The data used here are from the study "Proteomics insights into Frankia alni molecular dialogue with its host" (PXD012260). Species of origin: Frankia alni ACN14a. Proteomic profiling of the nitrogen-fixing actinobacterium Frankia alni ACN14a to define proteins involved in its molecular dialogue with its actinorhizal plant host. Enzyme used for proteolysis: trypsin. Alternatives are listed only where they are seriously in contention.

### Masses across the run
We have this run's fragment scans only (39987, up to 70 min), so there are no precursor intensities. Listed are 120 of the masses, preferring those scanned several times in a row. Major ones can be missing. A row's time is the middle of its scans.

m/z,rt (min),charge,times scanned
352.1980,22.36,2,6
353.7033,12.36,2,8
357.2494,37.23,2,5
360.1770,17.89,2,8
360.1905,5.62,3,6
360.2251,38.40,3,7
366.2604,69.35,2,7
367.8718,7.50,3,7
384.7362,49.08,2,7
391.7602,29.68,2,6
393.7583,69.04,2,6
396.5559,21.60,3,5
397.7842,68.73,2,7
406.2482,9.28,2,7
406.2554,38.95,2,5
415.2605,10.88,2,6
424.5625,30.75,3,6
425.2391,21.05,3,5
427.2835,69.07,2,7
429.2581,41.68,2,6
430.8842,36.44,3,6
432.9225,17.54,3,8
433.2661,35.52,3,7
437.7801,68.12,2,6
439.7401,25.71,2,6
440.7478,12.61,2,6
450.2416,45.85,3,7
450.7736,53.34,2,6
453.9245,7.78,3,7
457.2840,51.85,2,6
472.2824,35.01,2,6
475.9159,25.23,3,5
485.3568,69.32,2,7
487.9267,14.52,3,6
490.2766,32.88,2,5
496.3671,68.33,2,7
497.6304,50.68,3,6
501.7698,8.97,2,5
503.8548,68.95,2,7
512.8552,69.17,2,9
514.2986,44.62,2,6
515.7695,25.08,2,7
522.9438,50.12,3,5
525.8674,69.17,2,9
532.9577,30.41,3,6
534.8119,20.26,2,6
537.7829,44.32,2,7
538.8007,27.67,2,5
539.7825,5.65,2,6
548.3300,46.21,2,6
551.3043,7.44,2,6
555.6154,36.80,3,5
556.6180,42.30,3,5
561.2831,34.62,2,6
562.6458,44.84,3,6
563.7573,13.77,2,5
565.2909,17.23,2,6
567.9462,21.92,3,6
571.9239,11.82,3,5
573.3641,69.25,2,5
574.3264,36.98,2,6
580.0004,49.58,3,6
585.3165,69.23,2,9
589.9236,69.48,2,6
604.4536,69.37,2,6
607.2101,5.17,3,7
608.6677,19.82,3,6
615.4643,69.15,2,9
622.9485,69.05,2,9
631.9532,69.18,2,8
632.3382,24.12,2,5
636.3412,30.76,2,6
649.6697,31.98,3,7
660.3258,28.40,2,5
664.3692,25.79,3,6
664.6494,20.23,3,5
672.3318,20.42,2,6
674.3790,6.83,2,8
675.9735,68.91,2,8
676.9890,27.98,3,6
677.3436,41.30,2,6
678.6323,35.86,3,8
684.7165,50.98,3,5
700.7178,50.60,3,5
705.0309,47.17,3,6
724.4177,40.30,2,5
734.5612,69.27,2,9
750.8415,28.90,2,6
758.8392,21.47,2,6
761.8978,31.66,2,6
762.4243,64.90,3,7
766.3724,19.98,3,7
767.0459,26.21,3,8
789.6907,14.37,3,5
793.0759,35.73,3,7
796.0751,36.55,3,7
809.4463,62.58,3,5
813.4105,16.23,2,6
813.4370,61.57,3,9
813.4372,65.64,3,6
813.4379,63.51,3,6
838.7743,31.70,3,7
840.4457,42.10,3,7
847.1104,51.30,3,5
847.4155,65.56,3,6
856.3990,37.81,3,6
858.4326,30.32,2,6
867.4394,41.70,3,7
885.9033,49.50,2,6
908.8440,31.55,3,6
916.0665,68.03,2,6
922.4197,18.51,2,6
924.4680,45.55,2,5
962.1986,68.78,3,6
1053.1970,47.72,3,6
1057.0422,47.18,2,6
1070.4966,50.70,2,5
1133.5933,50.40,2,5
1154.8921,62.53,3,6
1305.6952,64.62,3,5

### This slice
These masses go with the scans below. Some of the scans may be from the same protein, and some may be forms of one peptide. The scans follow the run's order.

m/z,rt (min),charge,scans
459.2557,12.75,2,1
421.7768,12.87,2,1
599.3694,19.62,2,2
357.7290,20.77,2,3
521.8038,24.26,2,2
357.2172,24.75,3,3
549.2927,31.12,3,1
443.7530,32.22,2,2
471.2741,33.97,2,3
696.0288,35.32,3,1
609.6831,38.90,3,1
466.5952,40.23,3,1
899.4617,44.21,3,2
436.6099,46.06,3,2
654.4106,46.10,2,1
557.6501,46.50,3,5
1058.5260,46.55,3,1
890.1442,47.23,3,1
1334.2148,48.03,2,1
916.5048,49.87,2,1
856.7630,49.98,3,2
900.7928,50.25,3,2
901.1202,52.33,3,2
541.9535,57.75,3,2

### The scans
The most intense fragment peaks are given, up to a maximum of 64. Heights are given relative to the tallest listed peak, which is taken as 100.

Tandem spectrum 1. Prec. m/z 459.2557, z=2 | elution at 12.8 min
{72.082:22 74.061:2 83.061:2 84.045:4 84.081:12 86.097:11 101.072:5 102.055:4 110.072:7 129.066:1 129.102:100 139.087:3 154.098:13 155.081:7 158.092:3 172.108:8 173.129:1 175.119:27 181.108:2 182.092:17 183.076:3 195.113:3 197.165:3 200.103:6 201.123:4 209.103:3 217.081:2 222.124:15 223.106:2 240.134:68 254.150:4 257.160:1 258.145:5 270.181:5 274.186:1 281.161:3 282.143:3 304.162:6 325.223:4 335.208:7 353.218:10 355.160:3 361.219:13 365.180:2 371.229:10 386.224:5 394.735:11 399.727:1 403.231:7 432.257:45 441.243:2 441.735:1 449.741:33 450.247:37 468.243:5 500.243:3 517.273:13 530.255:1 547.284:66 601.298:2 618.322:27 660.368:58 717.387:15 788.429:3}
Assignment: EKIDASVR (99%)
Source protein: Malate dehydrogenase (mdh, Q0RE66)
Annotated peaks:
72.08	V immonium
84.05	E-H2O immonium
84.08	K-NH3 immonium
86.10	L/I immonium
102.06	a1
158.09	y1-NH3
175.12	y1
240.13	b2-H2O
257.16	y2-NH3
258.15	b2
274.19	y2
353.22	b3-H2O
361.22	y3
371.23	b3
386.22	y7-NH3++
394.74	y7++
432.26	y4
450.25	prec-H2O++
468.24	b4-H2O
530.26	y5-NH3
547.28	y5
660.37	y6
Probably mixed in: QAVTNVER/2 at m/z 458.75, with b2 200.10, y2 304.16, y3 403.23, y4 517.27, y5 618.32, y6 717.39, y7 788.43

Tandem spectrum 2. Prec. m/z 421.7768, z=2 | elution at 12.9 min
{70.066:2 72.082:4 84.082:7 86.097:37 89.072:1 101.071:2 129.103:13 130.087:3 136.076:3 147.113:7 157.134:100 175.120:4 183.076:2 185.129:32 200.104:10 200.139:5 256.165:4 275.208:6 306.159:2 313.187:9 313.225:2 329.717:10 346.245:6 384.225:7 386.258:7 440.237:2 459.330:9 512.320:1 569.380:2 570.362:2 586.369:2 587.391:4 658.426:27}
Assignment: AIAQLAKK (99%)
Source protein: Malate dehydrogenase (mdh, Q0RE66)
Annotated peaks:
84.08	K-NH3 immonium
86.10	L/I immonium
101.07	Q immonium
129.10	y1-H2O
130.09	y1-NH3
147.11	y1
157.13	a2
185.13	b2
200.10	int AQ
200.14	int AK
256.17	b3
275.21	y2
313.19	int IAQ
313.23	int LAK
329.72	y6++
346.25	y3
384.23	b4
386.26	y7++
459.33	y4
570.36	y5-NH3
587.39	y5
658.43	y6

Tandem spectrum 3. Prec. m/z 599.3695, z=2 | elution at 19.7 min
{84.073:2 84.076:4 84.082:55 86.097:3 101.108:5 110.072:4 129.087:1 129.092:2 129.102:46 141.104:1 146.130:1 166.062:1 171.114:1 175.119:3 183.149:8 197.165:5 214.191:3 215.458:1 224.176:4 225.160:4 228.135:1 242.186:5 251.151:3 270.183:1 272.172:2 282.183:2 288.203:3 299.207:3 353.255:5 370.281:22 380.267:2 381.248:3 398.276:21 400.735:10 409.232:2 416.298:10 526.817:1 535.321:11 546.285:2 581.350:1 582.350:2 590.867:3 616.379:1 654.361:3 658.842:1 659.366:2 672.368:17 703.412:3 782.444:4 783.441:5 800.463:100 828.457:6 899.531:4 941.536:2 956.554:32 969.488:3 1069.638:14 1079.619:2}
Assignment: KLGVPSAEIRK (99%)
Source protein: Malate dehydrogenase (mdh, Q0RE66)
Annotated peaks:
86.10	L/I immonium
101.11	a1
129.10	y1-H2O
171.11	int LG
214.19	a2
224.18	b2-H2O
225.16	b2-NH3
242.19	b2
270.18	int LGV
282.18	b3-NH3
299.21	b3
370.28	a4
380.27	b4-H2O
381.25	b4-NH3
398.28	b4
400.74	y7++
416.30	y3
535.32	y10++
616.38	y5
654.36	int PSAEIR
703.41	y6
782.44	b8
783.44	y7-NH3
800.46	y7
899.53	y8
956.55	y9
1069.64	y10

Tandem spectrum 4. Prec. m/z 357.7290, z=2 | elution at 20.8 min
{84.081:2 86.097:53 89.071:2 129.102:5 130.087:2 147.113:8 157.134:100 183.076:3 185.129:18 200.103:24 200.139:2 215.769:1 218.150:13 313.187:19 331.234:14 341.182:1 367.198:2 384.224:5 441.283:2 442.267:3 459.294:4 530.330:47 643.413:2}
Against scan 2, the neutral mass is about 128.10 Da lighter. Recurring here: scan 2's b2, b4 and y1. Shifted by that mass: that scan's y3 to 218.15 (y2 here), y4 to 331.23 (y3 here), y5 to 459.29 (y4 here), y6 to 530.33 (y5 here).
Assignment: AIAQLAK (99%)
Source protein: Malate dehydrogenase (mdh, Q0RE66)
Annotated peaks:
84.08	K-NH3 immonium
86.10	L/I immonium
129.10	y1-H2O
130.09	y1-NH3
147.11	y1
157.13	a2
185.13	b2
200.10	int AQ
200.14	y2-H2O
218.15	y2
313.19	int IAQ
331.23	y3
367.20	b4-NH3
384.22	b4
441.28	y4-H2O
442.27	y4-NH3
459.29	y4
530.33	y5
643.41	y6

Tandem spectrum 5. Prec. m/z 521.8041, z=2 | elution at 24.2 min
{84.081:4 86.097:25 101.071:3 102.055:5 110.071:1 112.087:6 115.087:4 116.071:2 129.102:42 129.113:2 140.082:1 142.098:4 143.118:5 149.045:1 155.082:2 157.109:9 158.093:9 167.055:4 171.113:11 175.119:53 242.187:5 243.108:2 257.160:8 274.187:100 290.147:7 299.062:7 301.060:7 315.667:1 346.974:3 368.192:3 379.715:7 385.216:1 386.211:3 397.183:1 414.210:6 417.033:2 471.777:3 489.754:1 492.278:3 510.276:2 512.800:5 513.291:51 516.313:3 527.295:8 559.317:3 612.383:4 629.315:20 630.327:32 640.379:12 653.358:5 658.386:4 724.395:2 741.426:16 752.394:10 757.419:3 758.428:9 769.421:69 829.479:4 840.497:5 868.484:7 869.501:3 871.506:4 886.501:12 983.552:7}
Assignment: RGAEIIEVR (99%)
Source protein: Malate dehydrogenase (mdh, Q0RE66)
Annotated peaks:
86.10	L/I immonium
102.06	E immonium
112.09	R-NH3 immonium
129.11	a1
157.11	y1-H2O
158.09	y1-NH3
175.12	y1
257.16	y2-NH3
274.19	y2
385.22	b7++
397.18	b4-NH3
414.21	b4
512.80	prec-H2O++
513.29	prec-NH3++
516.31	y4
527.30	b5
612.38	a6
640.38	b6
741.43	a7
752.39	b7-NH3
769.42	b7
829.48	y7
840.50	a8
868.48	b8
886.50	y8

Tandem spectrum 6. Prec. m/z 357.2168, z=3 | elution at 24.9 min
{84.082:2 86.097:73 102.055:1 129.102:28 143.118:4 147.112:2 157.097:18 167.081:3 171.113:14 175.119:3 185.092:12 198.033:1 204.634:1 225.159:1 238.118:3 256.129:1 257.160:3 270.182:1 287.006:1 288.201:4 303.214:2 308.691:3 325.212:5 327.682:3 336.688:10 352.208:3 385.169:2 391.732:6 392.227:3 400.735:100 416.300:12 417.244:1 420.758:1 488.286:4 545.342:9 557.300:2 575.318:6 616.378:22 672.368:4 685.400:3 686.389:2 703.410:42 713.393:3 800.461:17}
Compared with scan 3, this peptide measures about 128.10 Da lighter. The peaks in common include scan 3's y3, y5, y6, y7 and y7++. Moved by the same mass: that scan's b3 to 171.11 (b2 here), b4 to 270.18 (b3 here).
Assignment: LGVPSAEIRK (99%)
Source protein: Malate dehydrogenase (mdh, Q0RE66)
Annotated peaks:
84.08	K-NH3 immonium
86.10	L/I immonium
102.06	E immonium
129.10	y1-H2O
143.12	a2
147.11	y1
157.10	int GV
167.08	int PS-H2O
171.11	b2
185.09	int PS
238.12	int PSA-H2O
256.13	int PSA
270.18	b3
303.21	y2
308.69	y5++
352.21	y6++
385.17	int PSAE
391.73	y7-H2O++
392.23	y7-NH3++
400.74	y7++
416.30	y3
545.34	y4
616.38	y5
685.40	y6-H2O
686.39	y6-NH3
703.41	y6
800.46	y7

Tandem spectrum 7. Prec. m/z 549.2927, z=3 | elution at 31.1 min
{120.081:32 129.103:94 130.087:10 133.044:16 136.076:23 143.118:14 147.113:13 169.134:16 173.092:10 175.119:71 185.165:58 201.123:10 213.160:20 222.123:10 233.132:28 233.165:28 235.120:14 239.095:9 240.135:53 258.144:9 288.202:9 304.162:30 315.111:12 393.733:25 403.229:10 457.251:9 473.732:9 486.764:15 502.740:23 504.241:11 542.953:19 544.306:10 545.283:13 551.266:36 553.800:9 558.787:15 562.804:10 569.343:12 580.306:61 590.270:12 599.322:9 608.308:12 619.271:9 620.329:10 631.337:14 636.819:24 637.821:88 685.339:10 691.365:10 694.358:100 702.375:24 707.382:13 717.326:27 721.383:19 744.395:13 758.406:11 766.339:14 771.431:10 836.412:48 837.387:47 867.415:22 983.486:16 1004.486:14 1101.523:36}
Assignment: EKIDASVRELAEER with an M+1 precursor (99%)
Source protein: Malate dehydrogenase (mdh, Q0RE66)
Annotated peaks:
175.12	y1
235.12	b4-NH3++
240.14	b2-H2O
258.14	b2
304.16	y2
504.24	y4
542.95	prec-H2O+++
562.80	b10-NH3++
580.31	y10++
599.32	y5-H2O
637.82	y11++
694.36	y12++
758.41	y13++

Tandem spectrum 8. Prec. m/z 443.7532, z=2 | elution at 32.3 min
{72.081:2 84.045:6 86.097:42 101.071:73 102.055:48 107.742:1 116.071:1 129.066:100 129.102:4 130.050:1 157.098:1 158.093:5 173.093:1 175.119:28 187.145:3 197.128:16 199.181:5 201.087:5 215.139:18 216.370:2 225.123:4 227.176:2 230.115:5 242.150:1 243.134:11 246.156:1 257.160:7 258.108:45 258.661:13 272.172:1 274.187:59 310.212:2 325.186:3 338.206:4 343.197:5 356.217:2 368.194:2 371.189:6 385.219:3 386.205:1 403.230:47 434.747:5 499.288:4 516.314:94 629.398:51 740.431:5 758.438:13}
Relative to scan 5, this peptide measures about 156.10 Da lighter. The peaks in common include that scan's y1, y2 and y4. Shifted by that mass: scan 5's b4 to 258.11 (b3 here), b5 to 371.19 (b4 here).
Assignment: GAEIIEVR (99%)
Source protein: Malate dehydrogenase (mdh, Q0RE66)
Annotated peaks:
72.08	V immonium
84.05	E-H2O immonium
86.10	L/I immonium
101.07	a2
102.06	E immonium
129.07	b2
158.09	y1-NH3
173.09	int AE-CO
175.12	y1
199.18	int II-CO
201.09	int AE
215.14	int EI-CO
225.12	int EI-H2O
227.18	int II
230.12	a3
243.13	int EI
257.16	y2-NH3
258.11	b3
258.66	y4++
274.19	y2
338.21	int EII-H2O
343.20	a4
356.22	int EII
371.19	b4
385.22	y3-H2O
386.21	y3-NH3
403.23	y3
434.75	prec-H2O++
499.29	y4-NH3
516.31	y4
629.40	y5
740.43	y6-H2O
758.44	y6

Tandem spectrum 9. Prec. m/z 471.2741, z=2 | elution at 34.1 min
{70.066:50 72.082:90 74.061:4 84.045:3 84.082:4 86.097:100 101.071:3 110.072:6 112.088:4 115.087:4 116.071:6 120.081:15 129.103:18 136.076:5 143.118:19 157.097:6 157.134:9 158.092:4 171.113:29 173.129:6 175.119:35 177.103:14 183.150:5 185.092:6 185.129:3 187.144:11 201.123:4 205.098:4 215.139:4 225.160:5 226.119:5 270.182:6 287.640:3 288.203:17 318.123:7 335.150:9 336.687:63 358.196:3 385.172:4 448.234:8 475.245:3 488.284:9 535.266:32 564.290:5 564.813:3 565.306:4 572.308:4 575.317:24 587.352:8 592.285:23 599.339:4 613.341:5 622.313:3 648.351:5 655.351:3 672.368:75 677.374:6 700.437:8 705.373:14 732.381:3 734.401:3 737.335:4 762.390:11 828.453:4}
Compared with scan 6, this peptide measures about 128.09 Da lighter. The peaks in common include that scan's b2 and b3. Moved by the same mass: that scan's y2 to 175.12 (y1 here), y3 to 288.20 (y2 here), y5 to 488.28 (y4 here), y6 to 575.32 (y5 here), y7 to 672.37 (y6 here).
Assignment: LGVPSAEIR (99%)
Source protein: Malate dehydrogenase (mdh, Q0RE66)
Annotated peaks:
70.07	P immonium
72.08	V immonium
84.05	E-H2O immonium
86.10	L/I immonium
112.09	R-NH3 immonium
129.10	int GV-CO
143.12	a2
157.10	int GV
158.09	y1-NH3
171.11	b2
175.12	y1
185.09	int PS
270.18	b3
288.20	y2
336.69	y6++
385.17	int PSAE
488.28	y4
575.32	y5
672.37	y6
828.45	y8

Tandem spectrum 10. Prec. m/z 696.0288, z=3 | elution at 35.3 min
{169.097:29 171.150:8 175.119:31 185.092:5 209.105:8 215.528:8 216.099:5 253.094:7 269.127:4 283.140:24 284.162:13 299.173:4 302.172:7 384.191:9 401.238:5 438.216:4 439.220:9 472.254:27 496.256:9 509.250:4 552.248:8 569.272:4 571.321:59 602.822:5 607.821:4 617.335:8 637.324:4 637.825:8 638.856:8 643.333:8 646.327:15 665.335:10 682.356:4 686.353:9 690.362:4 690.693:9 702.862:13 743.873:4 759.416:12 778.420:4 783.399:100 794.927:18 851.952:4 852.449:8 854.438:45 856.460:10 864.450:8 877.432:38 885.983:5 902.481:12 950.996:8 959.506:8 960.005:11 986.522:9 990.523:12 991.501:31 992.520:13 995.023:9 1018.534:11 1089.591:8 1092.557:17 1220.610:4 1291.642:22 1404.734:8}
Assignment: PANTNALIAQTHAPDVPAER (99%)
Source protein: Malate dehydrogenase (mdh, Q0RE66)
Annotated peaks:
169.10	b2
175.12	y1
209.11	int HA
216.10	int NT
283.14	b3
299.17	int NAL
384.19	b4
472.25	y4
496.26	y9++
552.25	b6-NH3
569.27	b6
571.32	y5
607.82	b12-H2O++
637.32	y12-H2O++
637.83	y12-NH3++
643.33	b13-H2O++
646.33	y12++
665.34	b7-NH3
682.36	b7
686.35	y6
690.36	prec-NH3+++
690.69	prec-NH3+++ isotope
702.86	y13++
759.42	y14++
778.42	b8-NH3
783.40	y7
794.93	y15++
851.95	y16++
852.45	y16++ isotope
854.44	y8
856.46	b17++
902.48	y17++
951.00	y18-NH3++
959.51	y18++
960.01	y18++ isotope
986.52	y19-NH3++
991.50	y9
995.02	y19++
1092.56	y10
1220.61	y11
1291.64	y12
1404.73	y13

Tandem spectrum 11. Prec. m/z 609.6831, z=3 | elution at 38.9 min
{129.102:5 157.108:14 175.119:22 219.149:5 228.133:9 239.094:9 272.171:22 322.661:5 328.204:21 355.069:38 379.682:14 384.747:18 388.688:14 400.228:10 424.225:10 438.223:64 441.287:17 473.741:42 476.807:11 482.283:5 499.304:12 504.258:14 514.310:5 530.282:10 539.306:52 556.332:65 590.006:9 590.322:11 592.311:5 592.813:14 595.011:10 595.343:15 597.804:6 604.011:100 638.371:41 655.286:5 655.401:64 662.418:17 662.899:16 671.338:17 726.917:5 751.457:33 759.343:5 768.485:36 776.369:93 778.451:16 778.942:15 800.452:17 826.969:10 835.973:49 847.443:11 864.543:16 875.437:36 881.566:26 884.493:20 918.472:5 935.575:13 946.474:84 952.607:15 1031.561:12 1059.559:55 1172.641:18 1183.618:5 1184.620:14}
Assignment: RAFEGTNVALLVGARPR (99%)
Source protein: Malate dehydrogenase (mdh, Q0RE66)
Annotated peaks:
157.11	y1-H2O
175.12	y1
228.13	int VGA
272.17	y2
322.66	b6-H2O++
328.20	y6++
379.68	b7-H2O++
384.75	y7++
388.69	b7++
438.22	b8++
441.29	y8++
473.74	b9++
476.81	y9++
482.28	y4-NH3
504.26	b4
530.28	b10++
539.31	y5-NH3
556.33	y5
604.01	prec-NH3+++
638.37	y6-NH3
655.40	y6
726.92	y14++
751.46	y7-NH3
759.34	b7-NH3
768.49	y7
776.37	b7
800.45	y15++
826.97	b16++
835.97	y16++
847.44	a8
864.54	y8-NH3
875.44	b8
881.57	y8
935.58	y9-NH3
946.47	b9
952.61	y9
1031.56	a10
1059.56	b10
1172.64	b11

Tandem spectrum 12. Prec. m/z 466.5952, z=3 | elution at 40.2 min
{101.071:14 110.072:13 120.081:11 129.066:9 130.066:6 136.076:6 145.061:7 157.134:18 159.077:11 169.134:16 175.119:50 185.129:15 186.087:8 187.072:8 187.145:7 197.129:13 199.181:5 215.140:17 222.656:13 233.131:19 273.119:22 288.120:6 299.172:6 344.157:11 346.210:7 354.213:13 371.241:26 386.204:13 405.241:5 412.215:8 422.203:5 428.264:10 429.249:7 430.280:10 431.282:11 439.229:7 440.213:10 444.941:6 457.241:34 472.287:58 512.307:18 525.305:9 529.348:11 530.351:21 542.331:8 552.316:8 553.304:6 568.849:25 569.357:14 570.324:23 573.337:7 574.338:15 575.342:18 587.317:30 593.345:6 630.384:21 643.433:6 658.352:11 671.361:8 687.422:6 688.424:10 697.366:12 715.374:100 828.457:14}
Assignment: IASGQLLGADTPVR (99%)
Source protein: Malate dehydrogenase (mdh, Q0RE66)
Annotated peaks:
101.07	Q immonium
129.07	int GA
145.06	int SG
157.13	a2
159.08	int AS
169.13	int PV-CO
175.12	y1
185.13	b2
186.09	int GQ
187.07	int AD
197.13	int PV
273.12	int SGQ
288.12	int ADT
299.17	int GQL
344.16	int ASGQ
354.21	y3-NH3
371.24	y3
386.20	int SGQL
429.25	a5
439.23	b5-H2O
440.21	b5-NH3
457.24	b5
472.29	y4
542.33	a6
552.32	b6-H2O
553.30	b6-NH3
570.32	b6
587.32	y5
658.35	y6
697.37	y7-H2O
715.37	y7
828.46	y8

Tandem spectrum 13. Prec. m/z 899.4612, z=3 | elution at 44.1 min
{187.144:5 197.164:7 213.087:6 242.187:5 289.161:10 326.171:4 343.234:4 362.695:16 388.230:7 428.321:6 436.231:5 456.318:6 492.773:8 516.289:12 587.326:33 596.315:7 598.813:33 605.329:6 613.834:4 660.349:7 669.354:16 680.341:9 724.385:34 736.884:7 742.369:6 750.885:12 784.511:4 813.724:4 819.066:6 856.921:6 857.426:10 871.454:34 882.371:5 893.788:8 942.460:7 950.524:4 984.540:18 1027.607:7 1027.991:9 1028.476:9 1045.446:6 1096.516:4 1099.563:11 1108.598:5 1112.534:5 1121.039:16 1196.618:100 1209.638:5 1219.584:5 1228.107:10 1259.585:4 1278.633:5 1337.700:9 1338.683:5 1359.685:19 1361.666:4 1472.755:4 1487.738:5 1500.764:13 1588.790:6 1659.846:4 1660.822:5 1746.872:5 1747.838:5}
Assignment: KITIWGNHSATQYPDIFHAQVGGR (99%)
Source protein: Malate dehydrogenase (mdh, Q0RE66)
Annotated peaks:
213.09	int PD
242.19	b2
289.16	y3
326.17	int PDI
343.23	b3
362.70	y7++
388.23	y4
428.32	a4
436.23	y8++
456.32	b4
492.77	y9++
516.29	y5
587.33	y6
596.32	b11-H2O++
598.81	y11++
605.33	b11++
660.35	b12-H2O++
669.35	b12++
680.34	y12++
724.39	y7
742.37	b13-NH3++
750.89	b13++
819.07	y22+++
856.92	b15++
857.43	b15++ isotope
871.45	y8
893.79	prec-NH3+++
942.46	y17++
950.52	b8
984.54	y9
1027.99	y19++
1099.56	y10
1108.60	b10
1112.53	y20-NH3++
1121.04	y20++
1196.62	y11
1209.64	b11
1219.58	y22-NH3++
1228.11	y22++
1337.70	b12
1359.69	y12
1487.74	y13
1500.76	b13
1588.79	y14
1746.87	y16

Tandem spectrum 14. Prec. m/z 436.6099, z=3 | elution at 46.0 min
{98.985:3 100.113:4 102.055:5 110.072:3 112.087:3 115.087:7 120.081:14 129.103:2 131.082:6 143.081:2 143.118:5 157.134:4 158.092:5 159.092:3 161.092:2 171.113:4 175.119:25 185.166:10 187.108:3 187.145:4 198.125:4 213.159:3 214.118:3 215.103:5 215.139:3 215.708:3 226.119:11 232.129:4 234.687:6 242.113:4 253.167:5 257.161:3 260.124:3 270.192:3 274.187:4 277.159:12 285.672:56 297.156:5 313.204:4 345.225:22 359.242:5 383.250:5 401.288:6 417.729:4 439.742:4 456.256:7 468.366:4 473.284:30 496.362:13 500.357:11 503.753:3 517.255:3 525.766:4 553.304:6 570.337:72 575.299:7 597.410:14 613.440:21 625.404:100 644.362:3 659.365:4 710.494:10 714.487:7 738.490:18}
Assignment: LRLLEIPQAVR (99%)
Source protein: Malate dehydrogenase (mdh, Q0RE66)
Annotated peaks:
102.06	E immonium
112.09	R-NH3 immonium
143.12	int AV-CO
158.09	y1-NH3
171.11	int AV
175.12	y1
198.13	int PQ-CO
226.12	int PQ
253.17	b2-NH3
257.16	y2-NH3
270.19	b2
274.19	y2
277.16	y5-NH3++
285.67	y5++
297.16	int PQA
313.20	b5++
345.23	y3
456.26	y4-NH3
468.37	a4
473.28	y4
496.36	b4
553.30	y5-NH3
570.34	y5
597.41	a5
625.40	b5
710.49	a6
738.49	b6

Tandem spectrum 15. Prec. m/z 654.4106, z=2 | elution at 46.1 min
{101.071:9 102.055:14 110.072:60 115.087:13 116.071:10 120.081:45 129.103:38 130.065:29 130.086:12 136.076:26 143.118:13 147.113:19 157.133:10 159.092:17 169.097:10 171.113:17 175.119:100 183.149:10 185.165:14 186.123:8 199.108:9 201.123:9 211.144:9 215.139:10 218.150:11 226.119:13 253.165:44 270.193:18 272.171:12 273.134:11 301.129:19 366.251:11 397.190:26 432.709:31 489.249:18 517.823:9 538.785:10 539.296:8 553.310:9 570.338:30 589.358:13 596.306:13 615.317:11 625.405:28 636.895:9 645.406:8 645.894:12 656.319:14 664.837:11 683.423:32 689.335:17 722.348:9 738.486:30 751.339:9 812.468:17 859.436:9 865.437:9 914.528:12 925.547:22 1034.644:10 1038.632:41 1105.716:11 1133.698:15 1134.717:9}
Same neutral mass as scan 14, in a different charge state and at about the same time. The peaks in common include that scan's b2, b5, b6, y1 and y5.
Assignment: LRLLEIPQAVR (99%)
Source protein: Malate dehydrogenase (mdh, Q0RE66)
Annotated peaks:
101.07	Q immonium
102.06	E immonium
175.12	y1
253.17	b2-NH3
270.19	b2
366.25	b3-NH3
517.82	b9++
553.31	y5-NH3
570.34	y5
589.36	y10-NH3++
625.41	b5
645.41	prec-H2O++
645.89	prec-NH3++
683.42	y6
738.49	b6
812.47	y7
925.55	y8
1034.64	b9
1038.63	y9
1105.72	a10
1133.70	b10

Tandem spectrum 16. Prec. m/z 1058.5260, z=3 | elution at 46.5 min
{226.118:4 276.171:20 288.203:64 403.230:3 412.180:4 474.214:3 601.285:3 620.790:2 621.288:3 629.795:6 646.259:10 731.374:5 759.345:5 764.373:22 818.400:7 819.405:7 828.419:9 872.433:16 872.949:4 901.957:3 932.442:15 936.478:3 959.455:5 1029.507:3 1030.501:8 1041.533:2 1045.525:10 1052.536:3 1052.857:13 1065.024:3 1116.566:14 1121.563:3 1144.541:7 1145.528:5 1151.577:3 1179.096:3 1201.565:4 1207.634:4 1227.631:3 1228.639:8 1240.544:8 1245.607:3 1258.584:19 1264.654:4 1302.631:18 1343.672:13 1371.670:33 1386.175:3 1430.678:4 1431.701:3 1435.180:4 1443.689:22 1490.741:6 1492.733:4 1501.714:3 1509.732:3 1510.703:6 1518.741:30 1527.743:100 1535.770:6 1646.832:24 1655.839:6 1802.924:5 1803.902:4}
Assignment: GMERGDLLSANGGIFKPQGEAINSGAAEDIR (99%)
Source protein: Malate dehydrogenase (mdh, Q0RE66)
Annotated peaks:
226.12	int PQ
276.17	int FK
288.20	y2
403.23	y3
412.18	int PQGE
474.21	b4
601.29	b12++
620.79	b13-H2O++
621.29	b13-NH3++
629.80	b13++
646.26	b6
731.37	y7
759.35	b7
764.37	y15++
818.40	y8
819.41	y8 isotope
828.42	y16++
872.43	b8
901.96	y17++
932.44	y9
936.48	b18++
959.46	b9
1029.51	b20++
1030.50	b10
1045.53	y10
1052.86	prec-NH3+++
1065.02	b21++
1116.57	y11
1121.56	b22++
1144.54	b11
1151.58	y23++
1201.57	b12
1245.61	y12
1258.58	b13
1264.65	y25++
1302.63	y13
1343.67	a14
1371.67	b14
1386.18	b28++
1430.68	y14
1435.18	b29-NH3++
1443.69	b29++
1490.74	a15
1501.71	b15-NH3
1509.73	y15-H2O
1510.70	y15-NH3
1518.74	b15
1527.74	y15
1646.83	b16
1655.84	y16

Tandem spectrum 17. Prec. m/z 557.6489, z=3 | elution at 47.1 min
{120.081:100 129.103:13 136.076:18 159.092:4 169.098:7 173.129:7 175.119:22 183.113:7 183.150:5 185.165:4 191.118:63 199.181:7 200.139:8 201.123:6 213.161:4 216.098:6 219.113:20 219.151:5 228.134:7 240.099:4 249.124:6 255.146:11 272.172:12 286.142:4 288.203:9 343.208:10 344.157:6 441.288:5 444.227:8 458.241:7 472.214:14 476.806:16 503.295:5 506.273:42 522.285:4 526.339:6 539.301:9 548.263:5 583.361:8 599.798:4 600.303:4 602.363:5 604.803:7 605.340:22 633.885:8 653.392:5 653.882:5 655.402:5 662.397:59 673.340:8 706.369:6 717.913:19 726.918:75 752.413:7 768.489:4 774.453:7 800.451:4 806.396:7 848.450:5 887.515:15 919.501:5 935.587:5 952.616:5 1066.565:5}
Relative to scan 11, this peptide measures about 156.10 Da lighter. Recurring here: scan 11's y1, y2, y6, y7, y8++, y9++, y14++ and y15++.
Assignment: AFEGTNVALLVGARPR (99%)
Source protein: Malate dehydrogenase (mdh, Q0RE66)
Annotated peaks:
120.08	F immonium
175.12	y1
185.17	int LV-CO
191.12	a2
213.16	int LV
216.10	int TN
219.11	b2
228.13	int VGA
255.15	y2-NH3
272.17	y2
441.29	y8++
476.81	y9++
526.34	y10++
539.30	y5-NH3
583.36	y11++
633.89	y12++
653.39	y13-H2O++
653.88	y13-NH3++
655.40	y6
662.40	y13++
717.91	y14-H2O++
726.92	y14++
768.49	y7
800.45	y15++
935.59	y9-NH3

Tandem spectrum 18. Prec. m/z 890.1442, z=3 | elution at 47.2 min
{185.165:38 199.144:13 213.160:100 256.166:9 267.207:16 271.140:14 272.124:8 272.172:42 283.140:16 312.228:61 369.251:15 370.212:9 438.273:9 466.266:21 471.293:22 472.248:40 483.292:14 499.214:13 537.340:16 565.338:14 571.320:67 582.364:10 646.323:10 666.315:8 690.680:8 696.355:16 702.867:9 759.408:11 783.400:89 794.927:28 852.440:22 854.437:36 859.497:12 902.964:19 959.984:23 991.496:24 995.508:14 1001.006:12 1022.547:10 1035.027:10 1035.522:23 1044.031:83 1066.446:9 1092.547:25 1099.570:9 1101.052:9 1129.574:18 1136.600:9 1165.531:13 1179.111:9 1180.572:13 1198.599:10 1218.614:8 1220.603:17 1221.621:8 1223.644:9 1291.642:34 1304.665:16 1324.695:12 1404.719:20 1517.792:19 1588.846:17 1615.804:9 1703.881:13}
Compared with scan 10, the neutral mass is about 582.35 Da heavier. Recurring here: that scan's y10, y11, y12, y12++, y13, y13++, y14++ and y15++.
Assignment: VLVVGNPANTN[Deamidated]ALIAQTHAPDVPAER (99%)
Source protein: Malate dehydrogenase (mdh, Q0RE66)
Annotated peaks:
185.17	a2
199.14	int VV
213.16	b2
256.17	int VVG
271.14	int VGN
283.14	int NPA
312.23	b3
369.25	int LVVG
370.21	int VVGN
472.25	y4
499.21	int PANTN[Deamidated]
565.34	b6-NH3
571.32	y5
582.36	b6
646.32	y12++
702.87	y13++
759.41	y14++
783.40	y7
794.93	y15++
852.44	y16++
854.44	y8
902.96	y17++
959.98	y18++
991.50	y9
995.51	y19++
1035.03	y20-H2O++
1035.52	y20-NH3++
1044.03	y20++
1092.55	y10
1101.05	y21++
1220.60	y11
1291.64	y12
1404.72	y13
1588.85	y15
1703.88	y16

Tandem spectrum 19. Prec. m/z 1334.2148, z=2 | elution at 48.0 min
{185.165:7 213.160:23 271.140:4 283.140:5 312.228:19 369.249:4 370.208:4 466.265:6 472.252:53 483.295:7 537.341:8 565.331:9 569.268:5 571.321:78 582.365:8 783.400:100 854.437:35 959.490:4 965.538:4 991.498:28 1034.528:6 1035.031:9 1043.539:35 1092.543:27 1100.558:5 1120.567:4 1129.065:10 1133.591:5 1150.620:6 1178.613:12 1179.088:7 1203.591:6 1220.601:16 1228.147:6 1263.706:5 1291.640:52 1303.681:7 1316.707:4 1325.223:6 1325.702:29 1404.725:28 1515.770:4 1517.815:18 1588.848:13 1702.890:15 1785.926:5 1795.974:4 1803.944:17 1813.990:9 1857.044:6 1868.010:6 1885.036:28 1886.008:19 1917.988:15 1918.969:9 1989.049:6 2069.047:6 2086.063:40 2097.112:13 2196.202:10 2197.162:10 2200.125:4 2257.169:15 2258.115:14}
Compared with scan 18, this peptide measures about 1.00 Da lighter. Recurring here: scan 18's y7, y8, y9, y10, y11, y12, y13 and y15. Moved by the same mass, divided by the ion's charge: that scan's y16 to 1702.89, y18++ to 959.49, y20++ to 1043.54, y21++ to 1100.56.
Assignment: VLVVGNPANTNALIAQTHAPDVPAER (99%)
Source protein: Malate dehydrogenase (mdh, Q0RE66)
Annotated peaks:
185.17	a2
213.16	b2
271.14	int VGN
283.14	int NPA
312.23	b3
369.25	int LVVG
370.21	int VVGN
472.25	y4
565.33	b6-NH3
569.27	int PANTNA
571.32	y5
582.37	b6
783.40	y7
854.44	y8
959.49	y18++
965.54	b10
991.50	y9
1034.53	y20-H2O++
1035.03	y20-NH3++
1043.54	y20++
1092.54	y10
1100.56	y21++
1120.57	y22-NH3++
1129.07	y22++
1133.59	b12-NH3
1150.62	b12
1178.61	y23++
1203.59	y11-NH3
1220.60	y11
1228.15	y24++
1263.71	b13
1291.64	y12
1325.22	prec-H2O++
1325.70	prec-NH3++
1404.73	y13
1517.82	y14
1588.85	y15
1702.89	y16
1785.93	y17-H2O
1795.97	b18-H2O
1803.94	y17
1813.99	b18
1857.04	a19
1868.01	b19-NH3
1885.04	b19
1917.99	y18
2069.05	y20-NH3
2086.06	y20
2097.11	b21
2196.20	b22
2200.13	y21

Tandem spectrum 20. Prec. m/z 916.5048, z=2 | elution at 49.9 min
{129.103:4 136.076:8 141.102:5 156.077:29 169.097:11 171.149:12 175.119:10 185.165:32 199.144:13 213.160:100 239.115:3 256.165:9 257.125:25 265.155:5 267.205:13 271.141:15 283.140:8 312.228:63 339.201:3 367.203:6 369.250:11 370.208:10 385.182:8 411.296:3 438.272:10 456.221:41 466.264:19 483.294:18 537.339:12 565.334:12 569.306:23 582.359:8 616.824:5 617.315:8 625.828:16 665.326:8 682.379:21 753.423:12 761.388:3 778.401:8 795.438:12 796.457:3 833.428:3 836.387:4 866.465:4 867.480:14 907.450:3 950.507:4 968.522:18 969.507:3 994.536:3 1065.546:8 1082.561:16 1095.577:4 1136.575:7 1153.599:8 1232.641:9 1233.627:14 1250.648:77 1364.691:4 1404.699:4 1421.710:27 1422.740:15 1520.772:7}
Relative to scan 19, the neutral mass is about 835.42 Da lighter. Shared peaks include scan 19's b2, b3 and b6. Moved by the same mass: that scan's y9 to 156.08 (y1 here), y10 to 257.13 (y2 here), y11 to 385.18 (y3 here), y12 to 456.22 (y4 here), y13 to 569.31 (y5 here).
Assignment: VLVVGNPANTNALIAQTH (99%)
Source protein: Malate dehydrogenase (mdh, Q0RE66)
Annotated peaks:
141.10	int PA-CO
156.08	y1
169.10	int PA
171.15	int VV-CO
185.17	a2
199.14	int VV
213.16	b2
239.12	y2-H2O
256.17	int VVG
257.13	y2
271.14	int VGN
283.14	int NPA
312.23	b3
369.25	int LVVG
370.21	int VVGN
385.18	y3
411.30	b4
456.22	y4
565.33	b6-NH3
569.31	y5
582.36	b6
616.82	y12-H2O++
617.32	y12-NH3++
625.83	y12++
682.38	y6
753.42	y7
867.48	y8
950.51	y9-H2O
968.52	y9
1065.55	y10-NH3
1082.56	y10
1136.58	y11-NH3
1153.60	y11
1232.64	y12-H2O
1233.63	y12-NH3
1250.65	y12
1364.69	y13
1404.70	y14-NH3
1421.71	y14
1520.77	y15

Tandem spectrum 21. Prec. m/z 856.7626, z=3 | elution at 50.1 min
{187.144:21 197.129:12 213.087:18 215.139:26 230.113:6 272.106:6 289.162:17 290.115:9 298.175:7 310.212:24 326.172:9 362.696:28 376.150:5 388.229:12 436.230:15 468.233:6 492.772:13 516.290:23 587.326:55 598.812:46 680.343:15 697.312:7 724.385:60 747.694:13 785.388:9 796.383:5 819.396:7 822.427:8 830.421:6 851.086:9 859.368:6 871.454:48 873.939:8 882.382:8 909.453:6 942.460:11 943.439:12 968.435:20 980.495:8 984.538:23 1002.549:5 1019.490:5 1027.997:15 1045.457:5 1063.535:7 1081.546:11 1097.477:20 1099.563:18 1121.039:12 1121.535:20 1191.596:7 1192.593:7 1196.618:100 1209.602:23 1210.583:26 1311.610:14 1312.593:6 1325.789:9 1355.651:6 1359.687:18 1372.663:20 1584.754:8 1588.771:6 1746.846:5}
Relative to scan 13, the neutral mass is about 128.10 Da lighter. Shared peaks include scan 13's y11, y11++, y12, y12++, y16, y17++, y19++ and y20++. Moved by the same mass: that scan's b3 to 215.14 (b2 here), b8 to 822.43 (b7 here), b10 to 980.50 (b9 here), b11 to 1081.55 (b10 here), b12 to 1209.60 (b11 here).
Assignment: ITIWGNHSATQYPDIFHAQVGGR (99%)
Source protein: Malate dehydrogenase (mdh, Q0RE66)
Annotated peaks:
187.14	a2
197.13	b2-H2O
213.09	int PD
215.14	b2
230.11	int TQ
289.16	y3
310.21	b3-H2O
326.17	int PDI
362.70	y7++
376.15	int YPD
388.23	y4
436.23	y8++
492.77	y9++
516.29	y5
587.33	y6
598.81	y11++
680.34	y12++
724.39	y7
747.69	y20+++
785.39	y21+++
822.43	b7
830.42	y15++
851.09	prec-NH3+++
871.45	y8
873.94	y16++
909.45	b8
942.46	y17++
980.50	b9
984.54	y9
1019.49	y19-NH3++
1028.00	y19++
1063.54	b10-H2O
1081.55	b10
1099.56	y10
1121.04	y20++
1121.54	y20++ isotope
1191.60	b11-H2O
1192.59	b11-H2O isotope
1196.62	y11
1209.60	b11
1355.65	b12-NH3
1359.69	y12
1372.66	b12
1584.75	b14
1746.85	y16

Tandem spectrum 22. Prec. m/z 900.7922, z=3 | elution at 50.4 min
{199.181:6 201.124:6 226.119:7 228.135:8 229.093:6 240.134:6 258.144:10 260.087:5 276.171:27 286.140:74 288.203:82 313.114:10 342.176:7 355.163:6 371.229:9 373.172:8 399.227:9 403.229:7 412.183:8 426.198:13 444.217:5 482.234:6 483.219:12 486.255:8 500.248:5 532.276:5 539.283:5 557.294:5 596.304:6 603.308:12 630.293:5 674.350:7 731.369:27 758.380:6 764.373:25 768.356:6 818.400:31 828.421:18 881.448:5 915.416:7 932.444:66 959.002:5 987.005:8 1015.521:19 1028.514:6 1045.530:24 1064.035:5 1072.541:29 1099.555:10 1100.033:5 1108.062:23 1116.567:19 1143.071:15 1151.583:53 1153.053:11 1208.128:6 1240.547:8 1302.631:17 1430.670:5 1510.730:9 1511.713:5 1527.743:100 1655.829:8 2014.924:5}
Against scan 16, this peptide measures about 473.20 Da lighter. The peaks in common include scan 16's y8, y9, y11, y13, y14, y15, y15++ and y23++. Moved by the same mass: scan 16's b7 to 286.14 (b3 here), b8 to 399.23 (b4 here), b9 to 486.26 (b5 here), b10 to 557.29 (b6 here), b15 to 1045.53 (b11 here).
Assignment: GDLLSANGGIFKPQGEAINSGAAEDIR (99%)
Source protein: Malate dehydrogenase (mdh, Q0RE66)
Annotated peaks:
201.12	int LS
226.12	int PQ
228.14	int IN
229.09	int NGG
258.14	a3
276.17	int FK
286.14	b3
288.20	y2
342.18	int NGGI
371.23	a4
399.23	b4
403.23	y3
412.18	int PQGE
483.22	int PQGEA
486.26	b5
532.28	y4
539.28	b6-H2O
557.29	b6
596.30	int PQGEAI
603.31	y5
674.35	y6
731.37	y7
764.37	y15++
768.36	b9-NH3
818.40	y8
828.42	b17++
881.45	b10-NH3
915.42	y9-NH3
932.44	y9
987.01	y19++
1015.52	y20++
1028.51	b11-NH3
1045.53	b11
1064.04	y21-NH3++
1072.54	y21++
1099.56	y11-NH3
1108.06	y22++
1116.57	y11
1143.07	y23-NH3++
1151.58	y23++
1208.13	y24++
1302.63	y13
1430.67	y14
1510.73	y15-NH3
1527.74	y15
1655.83	b17

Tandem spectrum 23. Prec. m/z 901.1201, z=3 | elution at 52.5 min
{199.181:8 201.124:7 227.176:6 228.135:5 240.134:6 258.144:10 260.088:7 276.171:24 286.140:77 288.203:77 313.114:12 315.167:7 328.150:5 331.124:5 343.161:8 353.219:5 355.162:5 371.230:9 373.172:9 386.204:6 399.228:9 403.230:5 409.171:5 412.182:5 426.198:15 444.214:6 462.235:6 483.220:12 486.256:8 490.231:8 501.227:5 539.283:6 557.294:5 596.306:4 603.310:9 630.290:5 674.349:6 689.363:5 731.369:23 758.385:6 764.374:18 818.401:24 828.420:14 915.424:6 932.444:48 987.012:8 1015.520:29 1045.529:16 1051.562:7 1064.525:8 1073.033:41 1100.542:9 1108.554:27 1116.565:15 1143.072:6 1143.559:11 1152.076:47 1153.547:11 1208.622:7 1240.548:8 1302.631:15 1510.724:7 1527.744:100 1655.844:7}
Relative to scan 22, this peptide measures about 0.98 Da heavier. The peaks in common include that scan's y8, y9, y11, y13, y15, y15++, y19++ and y20++. Shifted by that mass, divided by the ion's charge: scan 22's y21++ to 1073.03, y22++ to 1108.55, y23++ to 1152.08.
Assignment: GDLLSAN[Deamidated]GGIFKPQGEAINSGAAEDIR (99%)
Source protein: Malate dehydrogenase (mdh, Q0RE66)
Annotated peaks:
199.18	int LL-CO
201.12	int LS
227.18	int LL
228.14	int IN
258.14	a3
276.17	int FK
286.14	b3
288.20	y2
315.17	int INS
331.12	int SAN[Deamidated]G
343.16	int N[Deamidated]GGI
371.23	a4
386.20	y3-NH3
399.23	b4
403.23	y3
412.18	int PQGE
483.22	int PQGEA
486.26	b5
539.28	b6-H2O
557.29	b6
596.31	int PQGEAI
603.31	y5
674.35	y6
731.37	y7
764.37	y15++
818.40	y8
828.42	y16++
915.42	y9-NH3
932.44	y9
987.01	y19++
1015.52	y20++
1045.53	y10
1064.53	y21-NH3++
1073.03	y21++
1108.55	y22++
1116.57	y11
1143.07	y23-H2O++
1143.56	y23-NH3++
1152.08	y23++
1302.63	y13
1510.72	y15-NH3
1527.74	y15
1655.84	y16

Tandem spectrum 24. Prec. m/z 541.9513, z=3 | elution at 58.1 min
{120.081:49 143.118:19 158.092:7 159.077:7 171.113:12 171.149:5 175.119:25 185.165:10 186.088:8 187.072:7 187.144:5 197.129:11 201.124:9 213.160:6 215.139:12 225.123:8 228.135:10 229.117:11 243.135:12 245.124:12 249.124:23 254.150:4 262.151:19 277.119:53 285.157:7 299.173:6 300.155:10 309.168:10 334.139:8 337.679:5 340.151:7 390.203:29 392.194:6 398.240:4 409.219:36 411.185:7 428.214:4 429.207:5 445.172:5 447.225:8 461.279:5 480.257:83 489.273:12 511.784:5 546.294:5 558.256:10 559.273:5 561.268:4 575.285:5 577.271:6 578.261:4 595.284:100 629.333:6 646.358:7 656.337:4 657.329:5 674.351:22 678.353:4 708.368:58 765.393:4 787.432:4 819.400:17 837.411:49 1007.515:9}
Assignment: FEIVQGLELDAFSR (99%)
Source protein: Malate dehydrogenase (mdh, Q0RE66)
Annotated peaks:
120.08	F immonium
143.12	int GL-CO
158.09	y1-NH3
159.08	int DA-CO
171.11	int GL
175.12	y1
185.17	int IV-CO
186.09	int QG
187.07	int DA
201.12	int LD-CO
213.16	int IV
215.14	int EI-CO
225.12	int EI-H2O
228.14	int VQ
229.12	int LD
243.14	int EI
245.12	y2-NH3
249.12	a2
262.15	y2
277.12	b2
285.16	int VQG
299.17	int QGL
300.16	int GLE
334.14	int DAF
390.20	b3
392.19	y3-NH3
398.24	int IVQG
409.22	y3
428.21	int QGLE
447.23	int LDAF
461.28	a4
480.26	y4
489.27	b4
577.27	y5-H2O
578.26	y5-NH3
595.28	y5
646.36	a6
656.34	b6-H2O
657.33	b6-NH3
674.35	b6
708.37	y6
787.43	b7
819.40	y7-H2O
837.41	y7
1007.52	y9

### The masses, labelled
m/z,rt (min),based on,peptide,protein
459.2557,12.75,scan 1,EKIDASVR,mdh
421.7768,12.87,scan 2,AIAQLAKK,mdh
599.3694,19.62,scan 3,KLGVPSAEIRK,mdh
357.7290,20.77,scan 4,AIAQLAK,mdh
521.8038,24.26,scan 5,RGAEIIEVR,mdh
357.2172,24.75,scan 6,LGVPSAEIRK,mdh
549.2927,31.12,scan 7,EKIDASVRELAEER with an M+1 precursor,mdh
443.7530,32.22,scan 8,GAEIIEVR,mdh
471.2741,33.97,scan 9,LGVPSAEIR,mdh
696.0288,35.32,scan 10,PANTNALIAQTHAPDVPAER,mdh
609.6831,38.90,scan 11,RAFEGTNVALLVGARPR,mdh
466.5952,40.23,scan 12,IASGQLLGADTPVR,mdh
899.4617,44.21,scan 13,KITIWGNHSATQYPDIFHAQVGGR,mdh
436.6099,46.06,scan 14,LRLLEIPQAVR,mdh
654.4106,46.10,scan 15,LRLLEIPQAVR,mdh
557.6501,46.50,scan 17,AFEGTNVALLVGARPR,mdh
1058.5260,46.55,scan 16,GMERGDLLSANGGIFKPQGEAINSGAAEDIR,mdh
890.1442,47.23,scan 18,VLVVGNPANTN[Deamidated]ALIAQTHAPDVPAER,mdh
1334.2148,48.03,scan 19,VLVVGNPANTNALIAQTHAPDVPAER,mdh
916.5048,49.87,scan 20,VLVVGNPANTNALIAQTH,mdh
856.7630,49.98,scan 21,ITIWGNHSATQYPDIFHAQVGGR,mdh
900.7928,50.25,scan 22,GDLLSANGGIFKPQGEAINSGAAEDIR,mdh
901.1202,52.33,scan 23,GDLLSAN[Deamidated]GGIFKPQGEAINSGAAEDIR,mdh
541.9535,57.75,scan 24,FEIVQGLELDAFSR,mdh

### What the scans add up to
- Scans 1, 2, 3, 4, 5, 6, 7, 8, 9, 10, 11, 12, 13, 14, 15, 16, 17, 18, 19, 20, 21, 22, 23 and 24: 21 peptides of Malate dehydrogenase (mdh, Q0RE66). These scans cover residues 25-49, 77-93, 96-152, 164-204, 227-235 and 293-320 of its 329 residues.